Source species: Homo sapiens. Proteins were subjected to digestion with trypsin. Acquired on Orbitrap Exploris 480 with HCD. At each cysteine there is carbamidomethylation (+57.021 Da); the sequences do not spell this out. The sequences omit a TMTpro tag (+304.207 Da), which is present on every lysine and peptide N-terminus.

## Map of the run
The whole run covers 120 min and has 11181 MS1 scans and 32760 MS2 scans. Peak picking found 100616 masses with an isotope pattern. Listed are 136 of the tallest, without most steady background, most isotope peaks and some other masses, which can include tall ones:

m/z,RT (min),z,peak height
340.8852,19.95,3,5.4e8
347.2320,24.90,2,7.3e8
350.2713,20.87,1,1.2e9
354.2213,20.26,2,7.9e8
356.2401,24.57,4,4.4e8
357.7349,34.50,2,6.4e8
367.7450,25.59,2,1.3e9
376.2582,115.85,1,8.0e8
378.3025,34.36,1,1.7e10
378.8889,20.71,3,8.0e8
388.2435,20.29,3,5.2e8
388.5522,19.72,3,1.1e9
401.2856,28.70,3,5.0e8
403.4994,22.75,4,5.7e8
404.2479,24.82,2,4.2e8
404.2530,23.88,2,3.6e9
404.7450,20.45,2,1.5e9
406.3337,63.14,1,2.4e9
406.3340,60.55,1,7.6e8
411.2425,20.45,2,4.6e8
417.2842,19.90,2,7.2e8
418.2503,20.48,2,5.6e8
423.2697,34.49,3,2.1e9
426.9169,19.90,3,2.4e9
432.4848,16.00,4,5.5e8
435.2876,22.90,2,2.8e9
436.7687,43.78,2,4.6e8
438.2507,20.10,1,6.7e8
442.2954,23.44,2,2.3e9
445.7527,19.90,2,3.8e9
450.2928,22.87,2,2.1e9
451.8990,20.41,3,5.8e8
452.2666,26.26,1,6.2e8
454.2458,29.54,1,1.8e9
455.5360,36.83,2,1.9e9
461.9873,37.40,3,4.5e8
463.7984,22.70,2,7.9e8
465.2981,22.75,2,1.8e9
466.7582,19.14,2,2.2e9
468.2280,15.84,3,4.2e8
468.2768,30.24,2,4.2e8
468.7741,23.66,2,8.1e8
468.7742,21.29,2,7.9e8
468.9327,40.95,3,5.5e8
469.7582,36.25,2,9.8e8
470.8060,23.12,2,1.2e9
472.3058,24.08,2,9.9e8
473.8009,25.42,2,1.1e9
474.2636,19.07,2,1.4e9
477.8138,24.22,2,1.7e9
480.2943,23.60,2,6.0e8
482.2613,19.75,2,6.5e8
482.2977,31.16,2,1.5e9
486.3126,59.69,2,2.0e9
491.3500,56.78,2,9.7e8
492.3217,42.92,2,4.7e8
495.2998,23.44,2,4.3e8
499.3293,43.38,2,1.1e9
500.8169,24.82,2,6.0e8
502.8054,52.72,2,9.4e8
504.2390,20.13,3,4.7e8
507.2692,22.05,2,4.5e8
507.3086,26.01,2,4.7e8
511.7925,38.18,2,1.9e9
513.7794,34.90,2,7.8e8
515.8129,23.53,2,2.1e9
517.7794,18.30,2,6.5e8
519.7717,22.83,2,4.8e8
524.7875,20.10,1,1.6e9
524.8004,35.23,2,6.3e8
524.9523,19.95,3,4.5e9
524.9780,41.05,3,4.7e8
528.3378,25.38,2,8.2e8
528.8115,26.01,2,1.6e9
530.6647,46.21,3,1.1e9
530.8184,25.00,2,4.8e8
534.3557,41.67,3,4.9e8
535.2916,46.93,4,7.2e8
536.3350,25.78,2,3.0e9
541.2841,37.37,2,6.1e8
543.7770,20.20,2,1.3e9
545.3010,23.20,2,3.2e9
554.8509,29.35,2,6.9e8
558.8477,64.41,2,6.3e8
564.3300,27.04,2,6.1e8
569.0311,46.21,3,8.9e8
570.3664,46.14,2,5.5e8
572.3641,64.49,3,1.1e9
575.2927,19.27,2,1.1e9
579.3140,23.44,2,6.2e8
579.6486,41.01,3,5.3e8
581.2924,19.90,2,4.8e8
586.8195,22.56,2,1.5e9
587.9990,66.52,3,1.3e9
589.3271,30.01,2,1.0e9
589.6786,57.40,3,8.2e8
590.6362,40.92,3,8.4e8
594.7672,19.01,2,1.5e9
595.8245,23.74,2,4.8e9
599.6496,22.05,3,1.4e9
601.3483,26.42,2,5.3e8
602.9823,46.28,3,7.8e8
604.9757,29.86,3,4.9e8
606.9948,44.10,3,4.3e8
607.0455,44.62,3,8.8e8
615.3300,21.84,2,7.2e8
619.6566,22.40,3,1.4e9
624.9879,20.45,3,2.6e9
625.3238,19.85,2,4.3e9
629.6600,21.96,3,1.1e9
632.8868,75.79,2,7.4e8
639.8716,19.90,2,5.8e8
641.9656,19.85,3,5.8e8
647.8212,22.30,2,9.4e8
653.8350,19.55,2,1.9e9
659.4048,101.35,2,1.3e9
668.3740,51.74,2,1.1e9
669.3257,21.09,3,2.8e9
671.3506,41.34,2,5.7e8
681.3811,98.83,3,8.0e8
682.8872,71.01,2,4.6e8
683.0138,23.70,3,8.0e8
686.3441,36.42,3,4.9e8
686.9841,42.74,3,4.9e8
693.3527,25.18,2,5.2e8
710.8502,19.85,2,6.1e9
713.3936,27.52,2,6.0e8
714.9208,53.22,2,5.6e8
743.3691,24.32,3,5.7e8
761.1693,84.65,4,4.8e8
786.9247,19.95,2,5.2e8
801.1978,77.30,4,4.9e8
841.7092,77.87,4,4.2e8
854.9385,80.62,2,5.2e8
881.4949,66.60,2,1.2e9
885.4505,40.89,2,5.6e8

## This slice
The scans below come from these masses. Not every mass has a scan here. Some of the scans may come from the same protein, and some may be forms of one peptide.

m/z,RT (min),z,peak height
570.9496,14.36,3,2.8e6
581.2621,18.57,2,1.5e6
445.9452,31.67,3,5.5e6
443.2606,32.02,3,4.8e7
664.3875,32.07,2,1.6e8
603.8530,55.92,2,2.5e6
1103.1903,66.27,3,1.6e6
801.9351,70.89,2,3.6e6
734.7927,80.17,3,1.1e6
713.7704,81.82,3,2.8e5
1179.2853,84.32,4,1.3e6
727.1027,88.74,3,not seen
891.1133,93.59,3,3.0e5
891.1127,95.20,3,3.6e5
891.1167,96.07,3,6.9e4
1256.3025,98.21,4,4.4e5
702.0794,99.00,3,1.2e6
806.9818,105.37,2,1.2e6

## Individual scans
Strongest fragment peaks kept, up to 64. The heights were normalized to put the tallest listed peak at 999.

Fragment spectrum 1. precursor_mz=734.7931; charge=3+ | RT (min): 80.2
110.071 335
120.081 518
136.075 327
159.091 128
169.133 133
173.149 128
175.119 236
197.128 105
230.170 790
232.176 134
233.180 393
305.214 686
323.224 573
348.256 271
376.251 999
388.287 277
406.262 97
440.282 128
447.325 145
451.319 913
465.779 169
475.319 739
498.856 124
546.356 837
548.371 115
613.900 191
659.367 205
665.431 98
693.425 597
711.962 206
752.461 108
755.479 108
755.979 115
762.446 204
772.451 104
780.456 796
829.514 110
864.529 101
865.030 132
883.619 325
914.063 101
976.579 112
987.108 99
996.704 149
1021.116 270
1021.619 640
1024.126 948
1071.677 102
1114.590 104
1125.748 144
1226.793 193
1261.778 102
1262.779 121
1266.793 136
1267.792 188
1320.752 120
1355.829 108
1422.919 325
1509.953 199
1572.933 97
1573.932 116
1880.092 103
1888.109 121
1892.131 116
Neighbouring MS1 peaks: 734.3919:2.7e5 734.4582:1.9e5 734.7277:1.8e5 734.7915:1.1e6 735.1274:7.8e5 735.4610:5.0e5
Peptide matches:
  AVAFSPVTELKK | 99%
From: ATP-dependent 6-phosphofructokinase, liver type (PFKL, P17858)
Assigned peaks: b1 = 376.251; y1 = 451.319; b3 = 546.356; b5 = 780.456; b2 = 475.319; cleaved tag = 305.214; b4 = 693.425; immonium F = 120.081; y7 = 1422.919; y2 = 883.619; a1 = 348.256; y7 2+ = 711.962; b5-H2O = 762.446; y8 = 1509.953; y5 = 1226.793; y5 2+ = 613.900; y3 = 996.704; a2 = 447.325; y4 = 1125.748; internal PV-CO = 169.133; y10 2+ M+1 = 865.030; y3 2+ = 498.856; y8 2+ M+1 = 755.979; b7 = 976.579; a5 = 752.461; y8 2+ = 755.479; internal PV = 197.128; y11 2+ = 914.063; y10 2+ = 864.529; a4 = 665.431

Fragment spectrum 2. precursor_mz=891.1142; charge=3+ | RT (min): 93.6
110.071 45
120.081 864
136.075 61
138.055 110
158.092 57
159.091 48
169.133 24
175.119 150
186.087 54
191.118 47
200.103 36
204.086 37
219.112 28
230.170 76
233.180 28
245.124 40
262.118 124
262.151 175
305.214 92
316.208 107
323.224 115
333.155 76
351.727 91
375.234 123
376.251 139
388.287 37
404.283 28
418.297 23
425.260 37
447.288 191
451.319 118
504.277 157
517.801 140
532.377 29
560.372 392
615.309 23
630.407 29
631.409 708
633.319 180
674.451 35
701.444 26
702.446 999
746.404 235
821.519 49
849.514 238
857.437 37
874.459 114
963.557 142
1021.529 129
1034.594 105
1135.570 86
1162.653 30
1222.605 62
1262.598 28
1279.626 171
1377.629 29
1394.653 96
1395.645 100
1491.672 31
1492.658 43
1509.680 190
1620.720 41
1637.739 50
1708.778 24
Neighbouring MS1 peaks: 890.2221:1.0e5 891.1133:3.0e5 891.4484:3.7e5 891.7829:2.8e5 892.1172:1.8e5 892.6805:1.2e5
Peptide matches:
  AALAAFNAQN[Deamidated]N[Deamidated]GSNFQLEEISR | 99%
From: Alpha-2-HS-glycoprotein (AHSG, P02765)
Assigned peaks: b5 = 702.446; immonium F = 120.081; b4 = 631.409; b3 = 560.372; b6 = 849.514; y6 = 746.404; b2 = 447.288; y13 = 1509.680; y5 = 633.319; y2 = 262.151; y11 = 1279.626; y4 = 504.277; y1 = 175.119; b7 = 963.557; b1 = 376.251; y8 = 1021.529; internal FN = 262.118; y3 = 375.234; y7 = 874.459; b8 = 1034.594; y12 M+1 = 1395.645; y12 = 1394.653; cleaved tag = 305.214; y9 = 1135.570; internal AFN = 333.155; y10 = 1222.605; y1-NH3 = 158.092; internal NA = 186.087; y14 = 1637.739; a6 = 821.519; internal AF-CO = 191.118; y13-NH3 = 1492.658; y14-NH3 = 1620.720; y2-NH3 = 245.124; y7-NH3 = 857.437; internal AQ = 200.103; a5 = 674.451; y13-H2O = 1491.672; b9 = 1162.653; y12-NH3 = 1377.629; a3 = 532.377; y11-NH3 = 1262.598; internal AF = 219.112; y15 = 1708.778; y5-H2O = 615.309

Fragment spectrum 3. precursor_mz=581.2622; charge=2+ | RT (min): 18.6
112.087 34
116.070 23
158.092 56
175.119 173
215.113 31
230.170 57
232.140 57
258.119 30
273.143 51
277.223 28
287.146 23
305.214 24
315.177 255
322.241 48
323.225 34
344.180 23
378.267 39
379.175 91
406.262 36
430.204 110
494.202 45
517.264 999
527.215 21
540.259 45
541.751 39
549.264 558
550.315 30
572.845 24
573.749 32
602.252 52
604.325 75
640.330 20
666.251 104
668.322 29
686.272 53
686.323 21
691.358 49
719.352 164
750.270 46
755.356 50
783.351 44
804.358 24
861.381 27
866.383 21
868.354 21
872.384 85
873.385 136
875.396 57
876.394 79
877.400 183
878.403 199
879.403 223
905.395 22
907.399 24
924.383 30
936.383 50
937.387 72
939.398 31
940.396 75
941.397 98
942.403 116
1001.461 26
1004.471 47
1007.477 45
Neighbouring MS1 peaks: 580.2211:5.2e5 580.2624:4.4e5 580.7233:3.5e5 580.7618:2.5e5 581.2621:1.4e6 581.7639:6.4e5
Peptide matches:
  TM[Oxidation]DDM[Oxidation]GR | 90%
From: Amine oxidase [flavin-containing] B (MAOB, P27338)
Assigned peaks: precursor-CH4SO 2+ = 549.264; y3-CH4SO = 315.177; y1 = 175.119; b4-CH4SO = 719.352; y4-CH4SO = 430.204; y3 = 379.175; b3-CH4SO = 604.325; y2 = 232.140; y1-NH3 = 158.092; a4 = 755.356; y4 = 494.202; b4 = 783.351; a1 = 378.267; b1 = 406.262; immonium R-NH3 = 112.087; y2-NH3 = 215.113; b3 = 668.322; cleaved tag = 305.214; b5-CH4SO = 866.383; a3 = 640.330

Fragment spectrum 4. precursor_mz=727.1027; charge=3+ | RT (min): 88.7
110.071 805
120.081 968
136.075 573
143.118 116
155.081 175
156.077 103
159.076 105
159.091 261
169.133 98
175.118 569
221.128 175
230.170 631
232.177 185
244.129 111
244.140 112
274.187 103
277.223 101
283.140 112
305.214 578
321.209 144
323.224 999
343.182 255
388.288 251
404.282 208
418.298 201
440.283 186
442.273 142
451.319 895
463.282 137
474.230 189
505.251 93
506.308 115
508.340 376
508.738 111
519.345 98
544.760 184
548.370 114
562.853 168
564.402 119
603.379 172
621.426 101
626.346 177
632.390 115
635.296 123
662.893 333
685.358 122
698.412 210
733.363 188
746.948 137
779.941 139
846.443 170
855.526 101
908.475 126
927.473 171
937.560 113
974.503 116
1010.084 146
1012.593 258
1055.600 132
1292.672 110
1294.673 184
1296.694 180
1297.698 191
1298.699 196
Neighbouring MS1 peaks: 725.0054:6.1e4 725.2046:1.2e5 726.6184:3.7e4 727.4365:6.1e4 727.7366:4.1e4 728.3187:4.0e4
Peptide matches:
  MKE[Methyl]IAEAYLGK | 85%
From: Heat shock cognate 71 kDa protein (HSPA8, P11142)
Assigned peaks: y1 = 451.319; cleaved tag = 305.214; immonium Y = 136.075; y2 = 508.340; b6 2+ = 662.893; b7 2+ = 698.412; b4 2+ = 562.853; b8 2+ = 779.941; y7 = 1055.600; b3 2+ = 506.308; y5 = 855.526; y3 = 621.426

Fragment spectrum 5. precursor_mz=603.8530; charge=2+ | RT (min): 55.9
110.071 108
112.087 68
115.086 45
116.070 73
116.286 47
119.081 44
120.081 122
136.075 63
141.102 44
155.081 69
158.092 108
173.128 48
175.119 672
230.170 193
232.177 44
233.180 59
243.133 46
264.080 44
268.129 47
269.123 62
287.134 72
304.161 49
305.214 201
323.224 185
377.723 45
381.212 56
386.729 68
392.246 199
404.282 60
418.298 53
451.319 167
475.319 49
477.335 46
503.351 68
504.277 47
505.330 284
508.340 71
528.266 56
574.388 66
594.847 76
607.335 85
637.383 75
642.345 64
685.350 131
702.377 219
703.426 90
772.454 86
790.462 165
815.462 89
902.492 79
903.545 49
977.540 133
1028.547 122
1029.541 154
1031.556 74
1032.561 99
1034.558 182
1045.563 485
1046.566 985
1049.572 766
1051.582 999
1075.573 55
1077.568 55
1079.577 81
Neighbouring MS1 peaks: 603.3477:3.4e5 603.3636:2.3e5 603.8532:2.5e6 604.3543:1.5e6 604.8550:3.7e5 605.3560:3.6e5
Peptide matches:
  SLPTSLER | 99%
From: N-formyl peptide receptor 2 (FPR2, P25090) (or a close relative)
Assigned peaks: y1 = 175.119; b2 = 505.330; y6 = 702.377; cleaved tag = 305.214; b1 = 392.246; b5 = 790.462; y6-NH3 = 685.350; y1-NH3 = 158.092; b4 = 703.426; y7 = 815.462; b5-H2O = 772.454; precursor-H2O 2+ = 594.847; y2-NH3 = 287.134; immonium R-NH3 = 112.087; a3 = 574.388; internal PTSLE = 528.266; b6 = 903.545; y2 = 304.161; y4 = 504.277; a2 = 477.335

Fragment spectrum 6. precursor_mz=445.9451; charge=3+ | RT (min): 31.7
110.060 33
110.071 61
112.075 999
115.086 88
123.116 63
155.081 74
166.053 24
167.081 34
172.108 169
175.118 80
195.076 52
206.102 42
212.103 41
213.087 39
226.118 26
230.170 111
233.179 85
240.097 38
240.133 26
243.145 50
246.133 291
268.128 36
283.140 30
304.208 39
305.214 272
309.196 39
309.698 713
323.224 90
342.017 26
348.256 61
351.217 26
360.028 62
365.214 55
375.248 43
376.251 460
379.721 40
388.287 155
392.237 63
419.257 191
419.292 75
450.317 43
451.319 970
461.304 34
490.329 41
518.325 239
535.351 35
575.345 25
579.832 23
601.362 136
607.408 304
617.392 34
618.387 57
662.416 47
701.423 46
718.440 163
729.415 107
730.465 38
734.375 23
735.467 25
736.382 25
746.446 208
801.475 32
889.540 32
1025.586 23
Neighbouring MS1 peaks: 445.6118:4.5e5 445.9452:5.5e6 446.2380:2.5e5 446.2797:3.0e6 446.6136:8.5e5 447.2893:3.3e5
Peptide matches: unidentified

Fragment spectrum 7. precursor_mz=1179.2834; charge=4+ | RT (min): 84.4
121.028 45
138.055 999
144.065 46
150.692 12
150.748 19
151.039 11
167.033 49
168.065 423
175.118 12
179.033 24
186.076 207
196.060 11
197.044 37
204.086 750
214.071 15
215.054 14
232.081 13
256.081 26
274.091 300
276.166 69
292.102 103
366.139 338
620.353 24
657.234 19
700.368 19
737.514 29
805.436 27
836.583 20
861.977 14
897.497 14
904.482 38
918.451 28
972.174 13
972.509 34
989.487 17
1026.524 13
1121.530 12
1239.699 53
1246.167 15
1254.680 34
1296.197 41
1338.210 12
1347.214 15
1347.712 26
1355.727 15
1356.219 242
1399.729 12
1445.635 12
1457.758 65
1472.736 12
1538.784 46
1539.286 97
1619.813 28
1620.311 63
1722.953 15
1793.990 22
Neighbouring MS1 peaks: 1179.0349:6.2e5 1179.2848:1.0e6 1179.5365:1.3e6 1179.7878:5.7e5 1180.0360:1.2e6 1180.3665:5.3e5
Peptide matches:
  KVCQDCPLLAPLN[Glycan:HexNAc4Hex5NeuAc2]DTR with an M+1 precursor | 90%
From: Alpha-2-HS-glycoprotein (AHSG, P02765)
Assigned peaks: HexNAc fragment = 138.055; HexNAc = 204.086; HexNAc-2H2O = 168.065; HexHexNAc = 366.139; NeuAc-H2O = 274.091; Y1 2+ = 1356.219; HexNAc-H2O = 186.076; NeuAc = 292.102; Y3 2+ M+1 = 1539.286; y2 = 276.166; Y2 2+ = 1457.758; Y4 2+ M+1 = 1620.311; b5 = 1239.699; HexNAc fragment = 144.065; Y3 2+ = 1538.784; Y1 3+ = 904.482; Y0 2+ = 1254.680; Y2 3+ M+1 = 972.509; b1 = 737.514; Y4 2+ = 1619.813; b8 2+ = 805.436; b5 2+ = 620.353; b10 = 1793.990; b2 = 836.583; HexHexNAcNeuAc = 657.234; b6 2+ = 700.368; b9 = 1722.953; b9 2+ = 861.977; b10 2+ = 897.497; Y2 3+ = 972.174; b6 = 1399.729; y1 = 175.118

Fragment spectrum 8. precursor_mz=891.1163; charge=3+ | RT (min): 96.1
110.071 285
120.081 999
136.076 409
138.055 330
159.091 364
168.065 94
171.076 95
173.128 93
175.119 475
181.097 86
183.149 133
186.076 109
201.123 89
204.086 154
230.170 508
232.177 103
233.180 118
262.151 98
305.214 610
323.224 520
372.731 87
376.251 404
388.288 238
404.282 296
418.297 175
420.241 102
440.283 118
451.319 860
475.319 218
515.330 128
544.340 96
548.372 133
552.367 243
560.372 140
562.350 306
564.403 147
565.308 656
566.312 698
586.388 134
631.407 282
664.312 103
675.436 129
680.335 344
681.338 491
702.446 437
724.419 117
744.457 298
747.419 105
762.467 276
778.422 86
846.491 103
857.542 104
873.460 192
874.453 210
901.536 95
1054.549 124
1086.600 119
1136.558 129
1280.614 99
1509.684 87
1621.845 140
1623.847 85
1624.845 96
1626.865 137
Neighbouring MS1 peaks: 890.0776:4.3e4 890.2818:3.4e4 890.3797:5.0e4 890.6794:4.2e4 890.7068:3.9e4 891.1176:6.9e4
Peptide matches:
  AALAAFNAQNN[Deamidated]GSN[Deamidated]FQLEEISR | 45%
  AALAAFNAQN[Deamidated]NGSN[Deamidated]FQLEEISR | 15%
  AALAAFNAQNNGSN[Deamidated]FQLEEISR with an M+1 precursor | 10%
From: Alpha-2-HS-glycoprotein (AHSG, P02765), if the peptide is right
Assigned peaks under the best match: immonium F = 120.081; cleaved tag = 305.214; y1 = 175.119; b5 = 702.446; b1 = 376.251; b4 = 631.407; b3 = 560.372; y9 = 1136.558; y11 = 1280.614; y2 = 262.151; y13 = 1509.684

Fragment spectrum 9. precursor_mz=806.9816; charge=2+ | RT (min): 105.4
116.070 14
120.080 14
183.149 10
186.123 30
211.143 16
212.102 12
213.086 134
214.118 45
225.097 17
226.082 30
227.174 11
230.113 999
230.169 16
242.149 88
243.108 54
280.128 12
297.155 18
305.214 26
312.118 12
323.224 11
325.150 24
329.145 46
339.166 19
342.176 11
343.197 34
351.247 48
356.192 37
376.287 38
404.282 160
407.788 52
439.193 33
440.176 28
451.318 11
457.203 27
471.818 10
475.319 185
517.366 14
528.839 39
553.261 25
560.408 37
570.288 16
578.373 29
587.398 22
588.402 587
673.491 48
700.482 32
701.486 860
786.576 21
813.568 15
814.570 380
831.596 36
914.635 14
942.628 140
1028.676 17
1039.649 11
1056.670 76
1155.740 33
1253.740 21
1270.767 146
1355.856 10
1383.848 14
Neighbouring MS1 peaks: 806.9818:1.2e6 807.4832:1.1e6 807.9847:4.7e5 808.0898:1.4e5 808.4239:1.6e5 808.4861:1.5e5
Peptide matches:
  VALILQNVDLPN | 99%
From: 1,4-alpha-glucan-branching enzyme (GBE1, Q04446)
Assigned peaks: y2 = 230.113; b4 = 701.486; b3 = 588.402; b5 = 814.570; b2 = 475.319; b1 = 404.282; b9 = 1270.767; b6 = 942.628; y2-NH3 = 213.086; internal LQ = 242.149; b7 = 1056.670; internal QN = 243.108; a4 = 673.491; internal NVD = 329.145; internal NV = 214.118; a1 = 376.287; internal LQN = 356.192; a3 = 560.408; y3 = 343.197; b8 = 1155.740; internal NV-CO = 186.123; internal QNVD = 457.203; cleaved tag = 305.214; b9-NH3 = 1253.740; a5 = 786.576; a7 = 1028.676; internal LP = 211.143; a6 = 914.635; b10 = 1383.848; y2-H2O = 212.102; internal LI = 227.174; b7-NH3 = 1039.649; internal QNV = 342.176; a10 = 1355.856; internal LP-CO = 183.149

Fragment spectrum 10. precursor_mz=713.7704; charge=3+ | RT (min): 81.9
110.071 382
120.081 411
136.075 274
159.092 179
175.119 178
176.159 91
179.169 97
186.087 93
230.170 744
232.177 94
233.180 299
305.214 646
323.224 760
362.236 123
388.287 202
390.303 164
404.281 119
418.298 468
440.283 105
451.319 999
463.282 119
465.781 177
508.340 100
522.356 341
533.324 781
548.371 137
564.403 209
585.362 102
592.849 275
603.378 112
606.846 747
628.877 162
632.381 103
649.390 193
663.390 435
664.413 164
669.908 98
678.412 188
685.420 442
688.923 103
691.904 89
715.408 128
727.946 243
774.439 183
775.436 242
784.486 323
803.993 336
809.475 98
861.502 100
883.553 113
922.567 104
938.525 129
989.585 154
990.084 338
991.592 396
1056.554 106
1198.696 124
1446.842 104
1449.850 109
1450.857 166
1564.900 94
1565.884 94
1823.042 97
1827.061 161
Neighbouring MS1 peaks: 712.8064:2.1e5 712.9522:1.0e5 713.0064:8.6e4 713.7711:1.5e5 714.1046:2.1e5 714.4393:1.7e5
Peptide matches:
  LDGKFSVVYAK | 99%
From: Alpha-2-HS-glycoprotein (AHSG, P02765)
Assigned peaks: y1 = 451.319; b2 = 533.324; cleaved tag = 305.214; b1 = 418.298; y3 = 685.420; immonium F = 120.081; y2 = 522.356; y9 2+ = 803.993; y4 = 784.486; immonium Y = 136.075; b8 2+ = 727.946; b7 2+ = 678.412; a1 = 390.303; b6 2+ = 628.877; y5 = 883.553; b5 2+ = 585.362; y10 2+ = 861.502; b9 2+ = 809.475

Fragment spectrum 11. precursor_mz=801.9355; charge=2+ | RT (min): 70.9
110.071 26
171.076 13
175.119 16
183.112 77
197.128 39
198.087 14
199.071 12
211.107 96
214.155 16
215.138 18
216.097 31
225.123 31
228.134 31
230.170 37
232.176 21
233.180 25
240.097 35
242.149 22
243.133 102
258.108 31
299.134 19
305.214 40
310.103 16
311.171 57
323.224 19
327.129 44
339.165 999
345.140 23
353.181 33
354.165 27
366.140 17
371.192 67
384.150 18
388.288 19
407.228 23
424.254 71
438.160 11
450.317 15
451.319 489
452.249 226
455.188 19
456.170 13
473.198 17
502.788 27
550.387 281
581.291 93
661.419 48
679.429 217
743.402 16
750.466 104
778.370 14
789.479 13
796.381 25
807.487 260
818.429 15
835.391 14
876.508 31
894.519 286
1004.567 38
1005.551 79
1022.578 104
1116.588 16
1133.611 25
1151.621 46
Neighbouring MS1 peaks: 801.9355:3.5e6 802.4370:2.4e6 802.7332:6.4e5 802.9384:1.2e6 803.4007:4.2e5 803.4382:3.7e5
Peptide matches:
  M[Oxidation]EQSNLEK | 98%
From: Centriolin (CNTRL, Q7Z7A1)
Assigned peaks: y1 = 451.319; y5 = 894.519; y4 = 807.487; b1 = 452.249; y6 = 1022.578; b2 = 581.291; y6-NH3 = 1005.551; a1 = 424.254; y7 = 1151.621; internal EQS-H2O = 327.129; cleaved tag = 305.214; y6-H2O = 1004.567; y5-H2O = 876.508; y6-H2O 2+ = 502.788; y7-H2O = 1133.611; b4 = 796.381; internal EQS = 345.140; b4-H2O = 778.370; y4-H2O = 789.479

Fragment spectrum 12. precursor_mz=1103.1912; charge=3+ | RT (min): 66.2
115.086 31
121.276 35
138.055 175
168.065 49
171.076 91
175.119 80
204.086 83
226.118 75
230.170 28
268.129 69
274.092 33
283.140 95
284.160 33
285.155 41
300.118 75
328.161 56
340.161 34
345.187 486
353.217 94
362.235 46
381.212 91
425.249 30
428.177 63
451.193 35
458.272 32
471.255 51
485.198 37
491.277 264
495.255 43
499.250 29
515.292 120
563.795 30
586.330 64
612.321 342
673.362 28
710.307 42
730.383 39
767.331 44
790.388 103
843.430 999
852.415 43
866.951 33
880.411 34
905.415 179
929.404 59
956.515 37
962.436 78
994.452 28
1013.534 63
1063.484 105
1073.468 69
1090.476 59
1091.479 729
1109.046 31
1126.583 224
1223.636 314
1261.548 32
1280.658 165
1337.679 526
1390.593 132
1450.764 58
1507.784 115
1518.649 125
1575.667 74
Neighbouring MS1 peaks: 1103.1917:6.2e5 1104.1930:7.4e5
Peptide matches:
  GEP[Oxidation]GEDGEP[Oxidation]GEQGPQGLGGPP[Oxidation]GLP[Oxidation]GSAGLP[Oxidation]GR | 70%
From: Collagen alpha-2(VIII) chain (COL8A2, P25067), if the peptide is right
Assigned peaks: y9 = 843.430; b8 = 1091.479; y15 = 1337.679; y3 = 345.187; y13 2+ = 612.321; y13 = 1223.636; b2 = 491.277; y12 = 1126.583; b6 = 905.415; y14 = 1280.658; b11 = 1390.593; b12 = 1518.649; y5 = 515.292; y17 = 1507.784; a8 = 1063.484; b5 = 790.388; internal QGP = 283.140; internal P[Oxidation]G = 171.076; internal PP[Oxidation]GL = 381.212; y1 = 175.119; b7 = 962.436; internal EP[Oxidation]G = 300.118; internal PQ = 226.118; b13 = 1575.667; internal GPP[Oxidation] = 268.129; b8-H2O = 1073.468; y6 = 586.330; internal P[Oxidation]GEQ = 428.177; y11 = 1013.534; y16 = 1450.764; y3-NH3 = 328.161; b1 = 362.235; y6-NH3 2+ = 285.155; y8 = 730.383; y10 = 956.515; internal P[Oxidation]GEQG = 485.198; internal GPQG = 340.161; y19 2+ = 866.951; internal P[Oxidation]GL = 284.160; y4 = 458.272; b10 = 1261.548; y24 2+ = 1109.046; y12 2+ = 563.795; internal P[Oxidation]GSAGL = 499.250; y7 = 673.362

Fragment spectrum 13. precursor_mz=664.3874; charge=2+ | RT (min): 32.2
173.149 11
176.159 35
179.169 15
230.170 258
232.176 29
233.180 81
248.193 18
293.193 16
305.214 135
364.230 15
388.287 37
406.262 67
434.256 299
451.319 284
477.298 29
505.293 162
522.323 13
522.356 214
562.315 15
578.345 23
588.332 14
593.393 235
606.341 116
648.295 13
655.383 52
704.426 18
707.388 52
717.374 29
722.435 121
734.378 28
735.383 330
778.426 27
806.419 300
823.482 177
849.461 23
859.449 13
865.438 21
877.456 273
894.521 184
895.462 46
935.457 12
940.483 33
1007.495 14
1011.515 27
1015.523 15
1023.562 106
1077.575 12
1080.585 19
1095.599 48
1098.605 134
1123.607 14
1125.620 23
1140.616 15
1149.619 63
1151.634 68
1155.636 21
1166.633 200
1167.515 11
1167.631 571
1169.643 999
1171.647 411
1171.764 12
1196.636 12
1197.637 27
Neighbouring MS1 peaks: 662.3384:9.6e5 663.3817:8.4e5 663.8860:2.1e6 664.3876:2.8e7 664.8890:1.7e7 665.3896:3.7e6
Peptide matches:
  EATEAAK | 99%
From: Alpha-2-HS-glycoprotein (AHSG, P02765)
Assigned peaks: b4 = 735.383; b5 = 806.419; b1 = 434.256; y1 = 451.319; b6 = 877.456; y3 = 593.393; y2 = 522.356; y6 = 894.521; y5 = 823.482; b2 = 505.293; cleaved tag = 305.214; y4 = 722.435; b3 = 606.341; a1 = 406.262; precursor-H2O 2+ = 655.383; a4 = 707.388; a2 = 477.298; b4-H2O = 717.374; a5 = 778.426; a3 = 578.345; a6 = 849.461; y4-H2O = 704.426; b3-H2O = 588.332; b6-H2O = 859.449

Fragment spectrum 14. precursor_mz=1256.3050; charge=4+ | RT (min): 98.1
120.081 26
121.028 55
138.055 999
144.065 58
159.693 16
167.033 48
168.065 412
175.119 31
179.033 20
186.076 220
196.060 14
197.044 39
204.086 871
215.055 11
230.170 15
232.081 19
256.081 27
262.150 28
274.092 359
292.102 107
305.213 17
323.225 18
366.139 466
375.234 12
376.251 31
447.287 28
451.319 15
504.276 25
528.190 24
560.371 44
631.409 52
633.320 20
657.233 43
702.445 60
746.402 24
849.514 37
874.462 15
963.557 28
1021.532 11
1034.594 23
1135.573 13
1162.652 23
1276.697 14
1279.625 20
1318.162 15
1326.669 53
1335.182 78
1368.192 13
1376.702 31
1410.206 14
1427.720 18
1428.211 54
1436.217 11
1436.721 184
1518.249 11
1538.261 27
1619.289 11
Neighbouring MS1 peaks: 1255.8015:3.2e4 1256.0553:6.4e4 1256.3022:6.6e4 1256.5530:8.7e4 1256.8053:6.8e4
Peptide matches:
  AALAAFNAQNNGSNFQLEEISR, glycosylated (about 2353 Da of glycan, composition uncertain) | 90%
From: Alpha-2-HS-glycoprotein (AHSG, P02765)
Assigned peaks: HexNAc fragment = 138.055; HexNAc = 204.086; HexHexNAc = 366.139; HexNAc-2H2O = 168.065; HexNAc-H2O = 186.076; Y1 2+ = 1436.721; Y0 2+ = 1335.182; b5 = 702.445; HexNAc fragment = 144.065; b4 = 631.409; b3 = 560.371; b6 = 849.514; y1 = 175.119; b1 = 376.251; b2 = 447.287; y2 = 262.150; b7 = 963.557; Y2 2+ = 1538.261; immonium F = 120.081; y4 = 504.276; Hex2HexNAc = 528.190; y6 = 746.402; b8 = 1034.594; b9 = 1162.652; y11 = 1279.625; y5 = 633.320; cleaved tag = 305.213; y7 = 874.462; b10 = 1276.697; y9 = 1135.573; y3 = 375.234; y8 = 1021.532; Y3 2+ = 1619.289

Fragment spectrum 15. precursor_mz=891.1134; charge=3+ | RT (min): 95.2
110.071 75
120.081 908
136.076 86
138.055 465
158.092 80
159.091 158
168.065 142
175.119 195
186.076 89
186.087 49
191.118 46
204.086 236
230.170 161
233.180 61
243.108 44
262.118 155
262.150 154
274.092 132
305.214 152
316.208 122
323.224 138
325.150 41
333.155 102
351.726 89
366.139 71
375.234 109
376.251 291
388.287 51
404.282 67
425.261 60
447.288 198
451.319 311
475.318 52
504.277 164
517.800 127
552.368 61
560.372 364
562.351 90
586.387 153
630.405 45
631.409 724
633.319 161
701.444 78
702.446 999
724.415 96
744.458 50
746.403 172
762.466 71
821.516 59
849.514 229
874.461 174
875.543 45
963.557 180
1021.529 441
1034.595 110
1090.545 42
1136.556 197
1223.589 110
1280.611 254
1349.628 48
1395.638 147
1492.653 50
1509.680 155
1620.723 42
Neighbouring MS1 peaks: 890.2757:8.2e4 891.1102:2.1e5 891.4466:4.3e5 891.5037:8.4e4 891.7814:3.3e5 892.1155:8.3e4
Same precursor as scan 2, but 2 min later. A modification may sit on another residue here, which would move the fragments between the two sites. Shared peaks include that scan's y2, y3, y4, y5, y6, y7, y8 and y13.
Peptide matches:
  AALAAFNAQNN[Deamidated]GSN[Deamidated]FQLEEISR | 98%
From: Alpha-2-HS-glycoprotein (AHSG, P02765)
Assigned peaks: b5 = 702.446; immonium F = 120.081; b4 = 631.409; y8 = 1021.529; b3 = 560.372; b1 = 376.251; y11 = 1280.611; b6 = 849.514; b2 = 447.288; y9 = 1136.556; y1 = 175.119; b7 = 963.557; y7 = 874.461; y6 = 746.403; y4 = 504.277; y5 = 633.319; y13 = 1509.680; internal FN = 262.118; y2 = 262.150; cleaved tag = 305.214; y12 = 1395.638; y10 = 1223.589; b8 = 1034.595; y3 = 375.234; internal AFN = 333.155; y1-NH3 = 158.092; a6 = 821.516; y13-NH3 = 1492.653; internal NA = 186.087; internal QN = 243.108; y14-NH3 = 1620.723

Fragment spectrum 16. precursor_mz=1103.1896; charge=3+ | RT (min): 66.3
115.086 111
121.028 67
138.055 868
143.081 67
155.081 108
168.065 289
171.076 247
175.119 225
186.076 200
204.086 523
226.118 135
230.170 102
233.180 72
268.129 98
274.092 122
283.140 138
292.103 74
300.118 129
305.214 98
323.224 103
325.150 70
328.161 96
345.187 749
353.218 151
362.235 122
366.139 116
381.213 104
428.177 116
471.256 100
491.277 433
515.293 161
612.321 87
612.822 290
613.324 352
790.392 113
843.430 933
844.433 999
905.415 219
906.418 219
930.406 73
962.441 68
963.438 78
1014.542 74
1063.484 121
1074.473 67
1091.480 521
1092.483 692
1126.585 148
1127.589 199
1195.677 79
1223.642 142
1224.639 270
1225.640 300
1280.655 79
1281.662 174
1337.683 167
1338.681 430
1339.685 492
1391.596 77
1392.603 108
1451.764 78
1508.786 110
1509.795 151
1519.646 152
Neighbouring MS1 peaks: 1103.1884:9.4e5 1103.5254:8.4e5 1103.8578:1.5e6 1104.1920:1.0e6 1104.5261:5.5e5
Peptide matches:
  GEP[Oxidation]GEDGEP[Oxidation]GEQGPQGLGGPP[Oxidation]GLP[Oxidation]GSAGLP[Oxidation]GR | 35%
From: Collagen alpha-2(VIII) chain (COL8A2, P25067), if the peptide is right
Assigned peaks: y9 M+1 = 844.433; y9 = 843.430; y3 = 345.187; b8 M+1 = 1092.483; b8 = 1091.480; b2 = 491.277; y1 = 175.119; b6 = 905.415; b6 M+1 = 906.418; y12 M+1 = 1127.589; y15 = 1337.683; y5 = 515.293; y12 = 1126.585; y13 = 1223.642; internal QGP = 283.140; internal EP[Oxidation]G = 300.118; b1 = 362.235; a8 = 1063.484; internal P[Oxidation]GEQ = 428.177; b5 = 790.392; internal PP[Oxidation]GL = 381.213; cleaved tag = 305.214; internal GPP[Oxidation] = 268.129; y3-NH3 = 328.161; y13 2+ = 612.321; y14 = 1280.655; b7 M+1 = 963.438; internal GGPP[Oxidation] = 325.150; b7 = 962.441

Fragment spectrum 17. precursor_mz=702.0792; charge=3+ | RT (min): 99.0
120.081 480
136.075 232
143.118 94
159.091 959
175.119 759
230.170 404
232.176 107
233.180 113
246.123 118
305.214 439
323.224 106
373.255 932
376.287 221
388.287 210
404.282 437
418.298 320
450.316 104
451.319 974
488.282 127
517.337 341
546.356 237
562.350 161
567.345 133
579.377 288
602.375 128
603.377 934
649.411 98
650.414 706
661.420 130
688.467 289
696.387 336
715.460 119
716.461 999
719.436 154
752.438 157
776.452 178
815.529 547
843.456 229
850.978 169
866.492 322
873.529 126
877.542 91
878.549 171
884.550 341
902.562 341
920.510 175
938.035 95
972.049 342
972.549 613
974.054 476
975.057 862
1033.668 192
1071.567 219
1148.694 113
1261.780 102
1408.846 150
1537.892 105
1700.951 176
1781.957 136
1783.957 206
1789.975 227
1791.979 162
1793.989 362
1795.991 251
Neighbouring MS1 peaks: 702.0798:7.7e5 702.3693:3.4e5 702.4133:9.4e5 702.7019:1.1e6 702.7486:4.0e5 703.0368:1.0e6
Peptide matches:
  VYEFLDKLDVVR | 99%
From: 26S proteasome non-ATPase regulatory subunit 3 (PSMD3, O43242)
Assigned peaks: y3 = 373.255; y1 = 175.119; immonium F = 120.081; cleaved tag = 305.214; b1 = 404.282; y6 2+ = 517.337; b3 = 696.387; b9 2+ = 866.492; immonium Y = 136.075; b4 = 843.456; a1 = 376.287; b6 = 1071.567; y6 = 1033.668; y11 = 1700.951; y11 2+ = 850.978; b7 2+ = 752.438; y9 = 1408.846; b2 = 567.345; internal LDK = 661.420; y4 = 488.282; y7 = 1148.694; y10 = 1537.892; y8 = 1261.780

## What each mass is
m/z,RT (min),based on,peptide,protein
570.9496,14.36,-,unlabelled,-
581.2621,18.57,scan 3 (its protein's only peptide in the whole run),TM[Oxidation]DDM[Oxidation]GR,MAOB (rests on one peptide)
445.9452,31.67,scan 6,unlabelled,-
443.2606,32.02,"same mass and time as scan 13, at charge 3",EATEAAK,AHSG
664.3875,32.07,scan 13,EATEAAK,AHSG
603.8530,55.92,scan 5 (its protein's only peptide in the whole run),SLPTSLER,FPR2 (or a close relative) (rests on one peptide)
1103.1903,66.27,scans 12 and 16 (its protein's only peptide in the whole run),GEP[Oxidation]GEDGEP[Oxidation]GEQGPQGLGGPP[Oxidation]GLP[Oxidation]GSAGLP[Oxidation]GR (uncertain),"COL8A2, if the peptide is right (rests on one peptide)"
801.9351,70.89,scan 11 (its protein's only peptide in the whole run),M[Oxidation]EQSNLEK,CNTRL (rests on one peptide)
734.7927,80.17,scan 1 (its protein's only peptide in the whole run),AVAFSPVTELKK,PFKL (rests on one peptide)
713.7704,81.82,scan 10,LDGKFSVVYAK,AHSG
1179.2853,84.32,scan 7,KVCQDCPLLAPLN[Glycan:HexNAc4Hex5NeuAc2]DTR with an M+1 precursor,AHSG
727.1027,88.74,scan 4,MKE[Methyl]IAEAYLGK,HSPA8
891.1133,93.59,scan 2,AALAAFNAQN[Deamidated]N[Deamidated]GSNFQLEEISR,AHSG
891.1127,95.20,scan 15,AALAAFNAQNN[Deamidated]GSN[Deamidated]FQLEEISR,AHSG
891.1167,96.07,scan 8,AALAAFNAQNN[Deamidated]GSN[Deamidated]FQLEEISR (only a guess),"AHSG, if the peptide is right"
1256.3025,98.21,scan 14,AALAAFNAQNNGSNFQLEEISR plus an N-glycan near 2353 Da; its composition is open,AHSG
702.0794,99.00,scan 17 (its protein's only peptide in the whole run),VYEFLDKLDVVR,PSMD3 (rests on one peptide)
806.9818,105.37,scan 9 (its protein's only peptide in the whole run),VALILQNVDLPN,GBE1 (rests on one peptide)

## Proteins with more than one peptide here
- Scans 2, 7, 10, 13, 14 and 15: 4 peptides of Alpha-2-HS-glycoprotein (AHSG, P02765). These scans cover residues 121-131, 144-159, 166-187 and 212-218 of its 367 residues. Scan 8 may belong here too.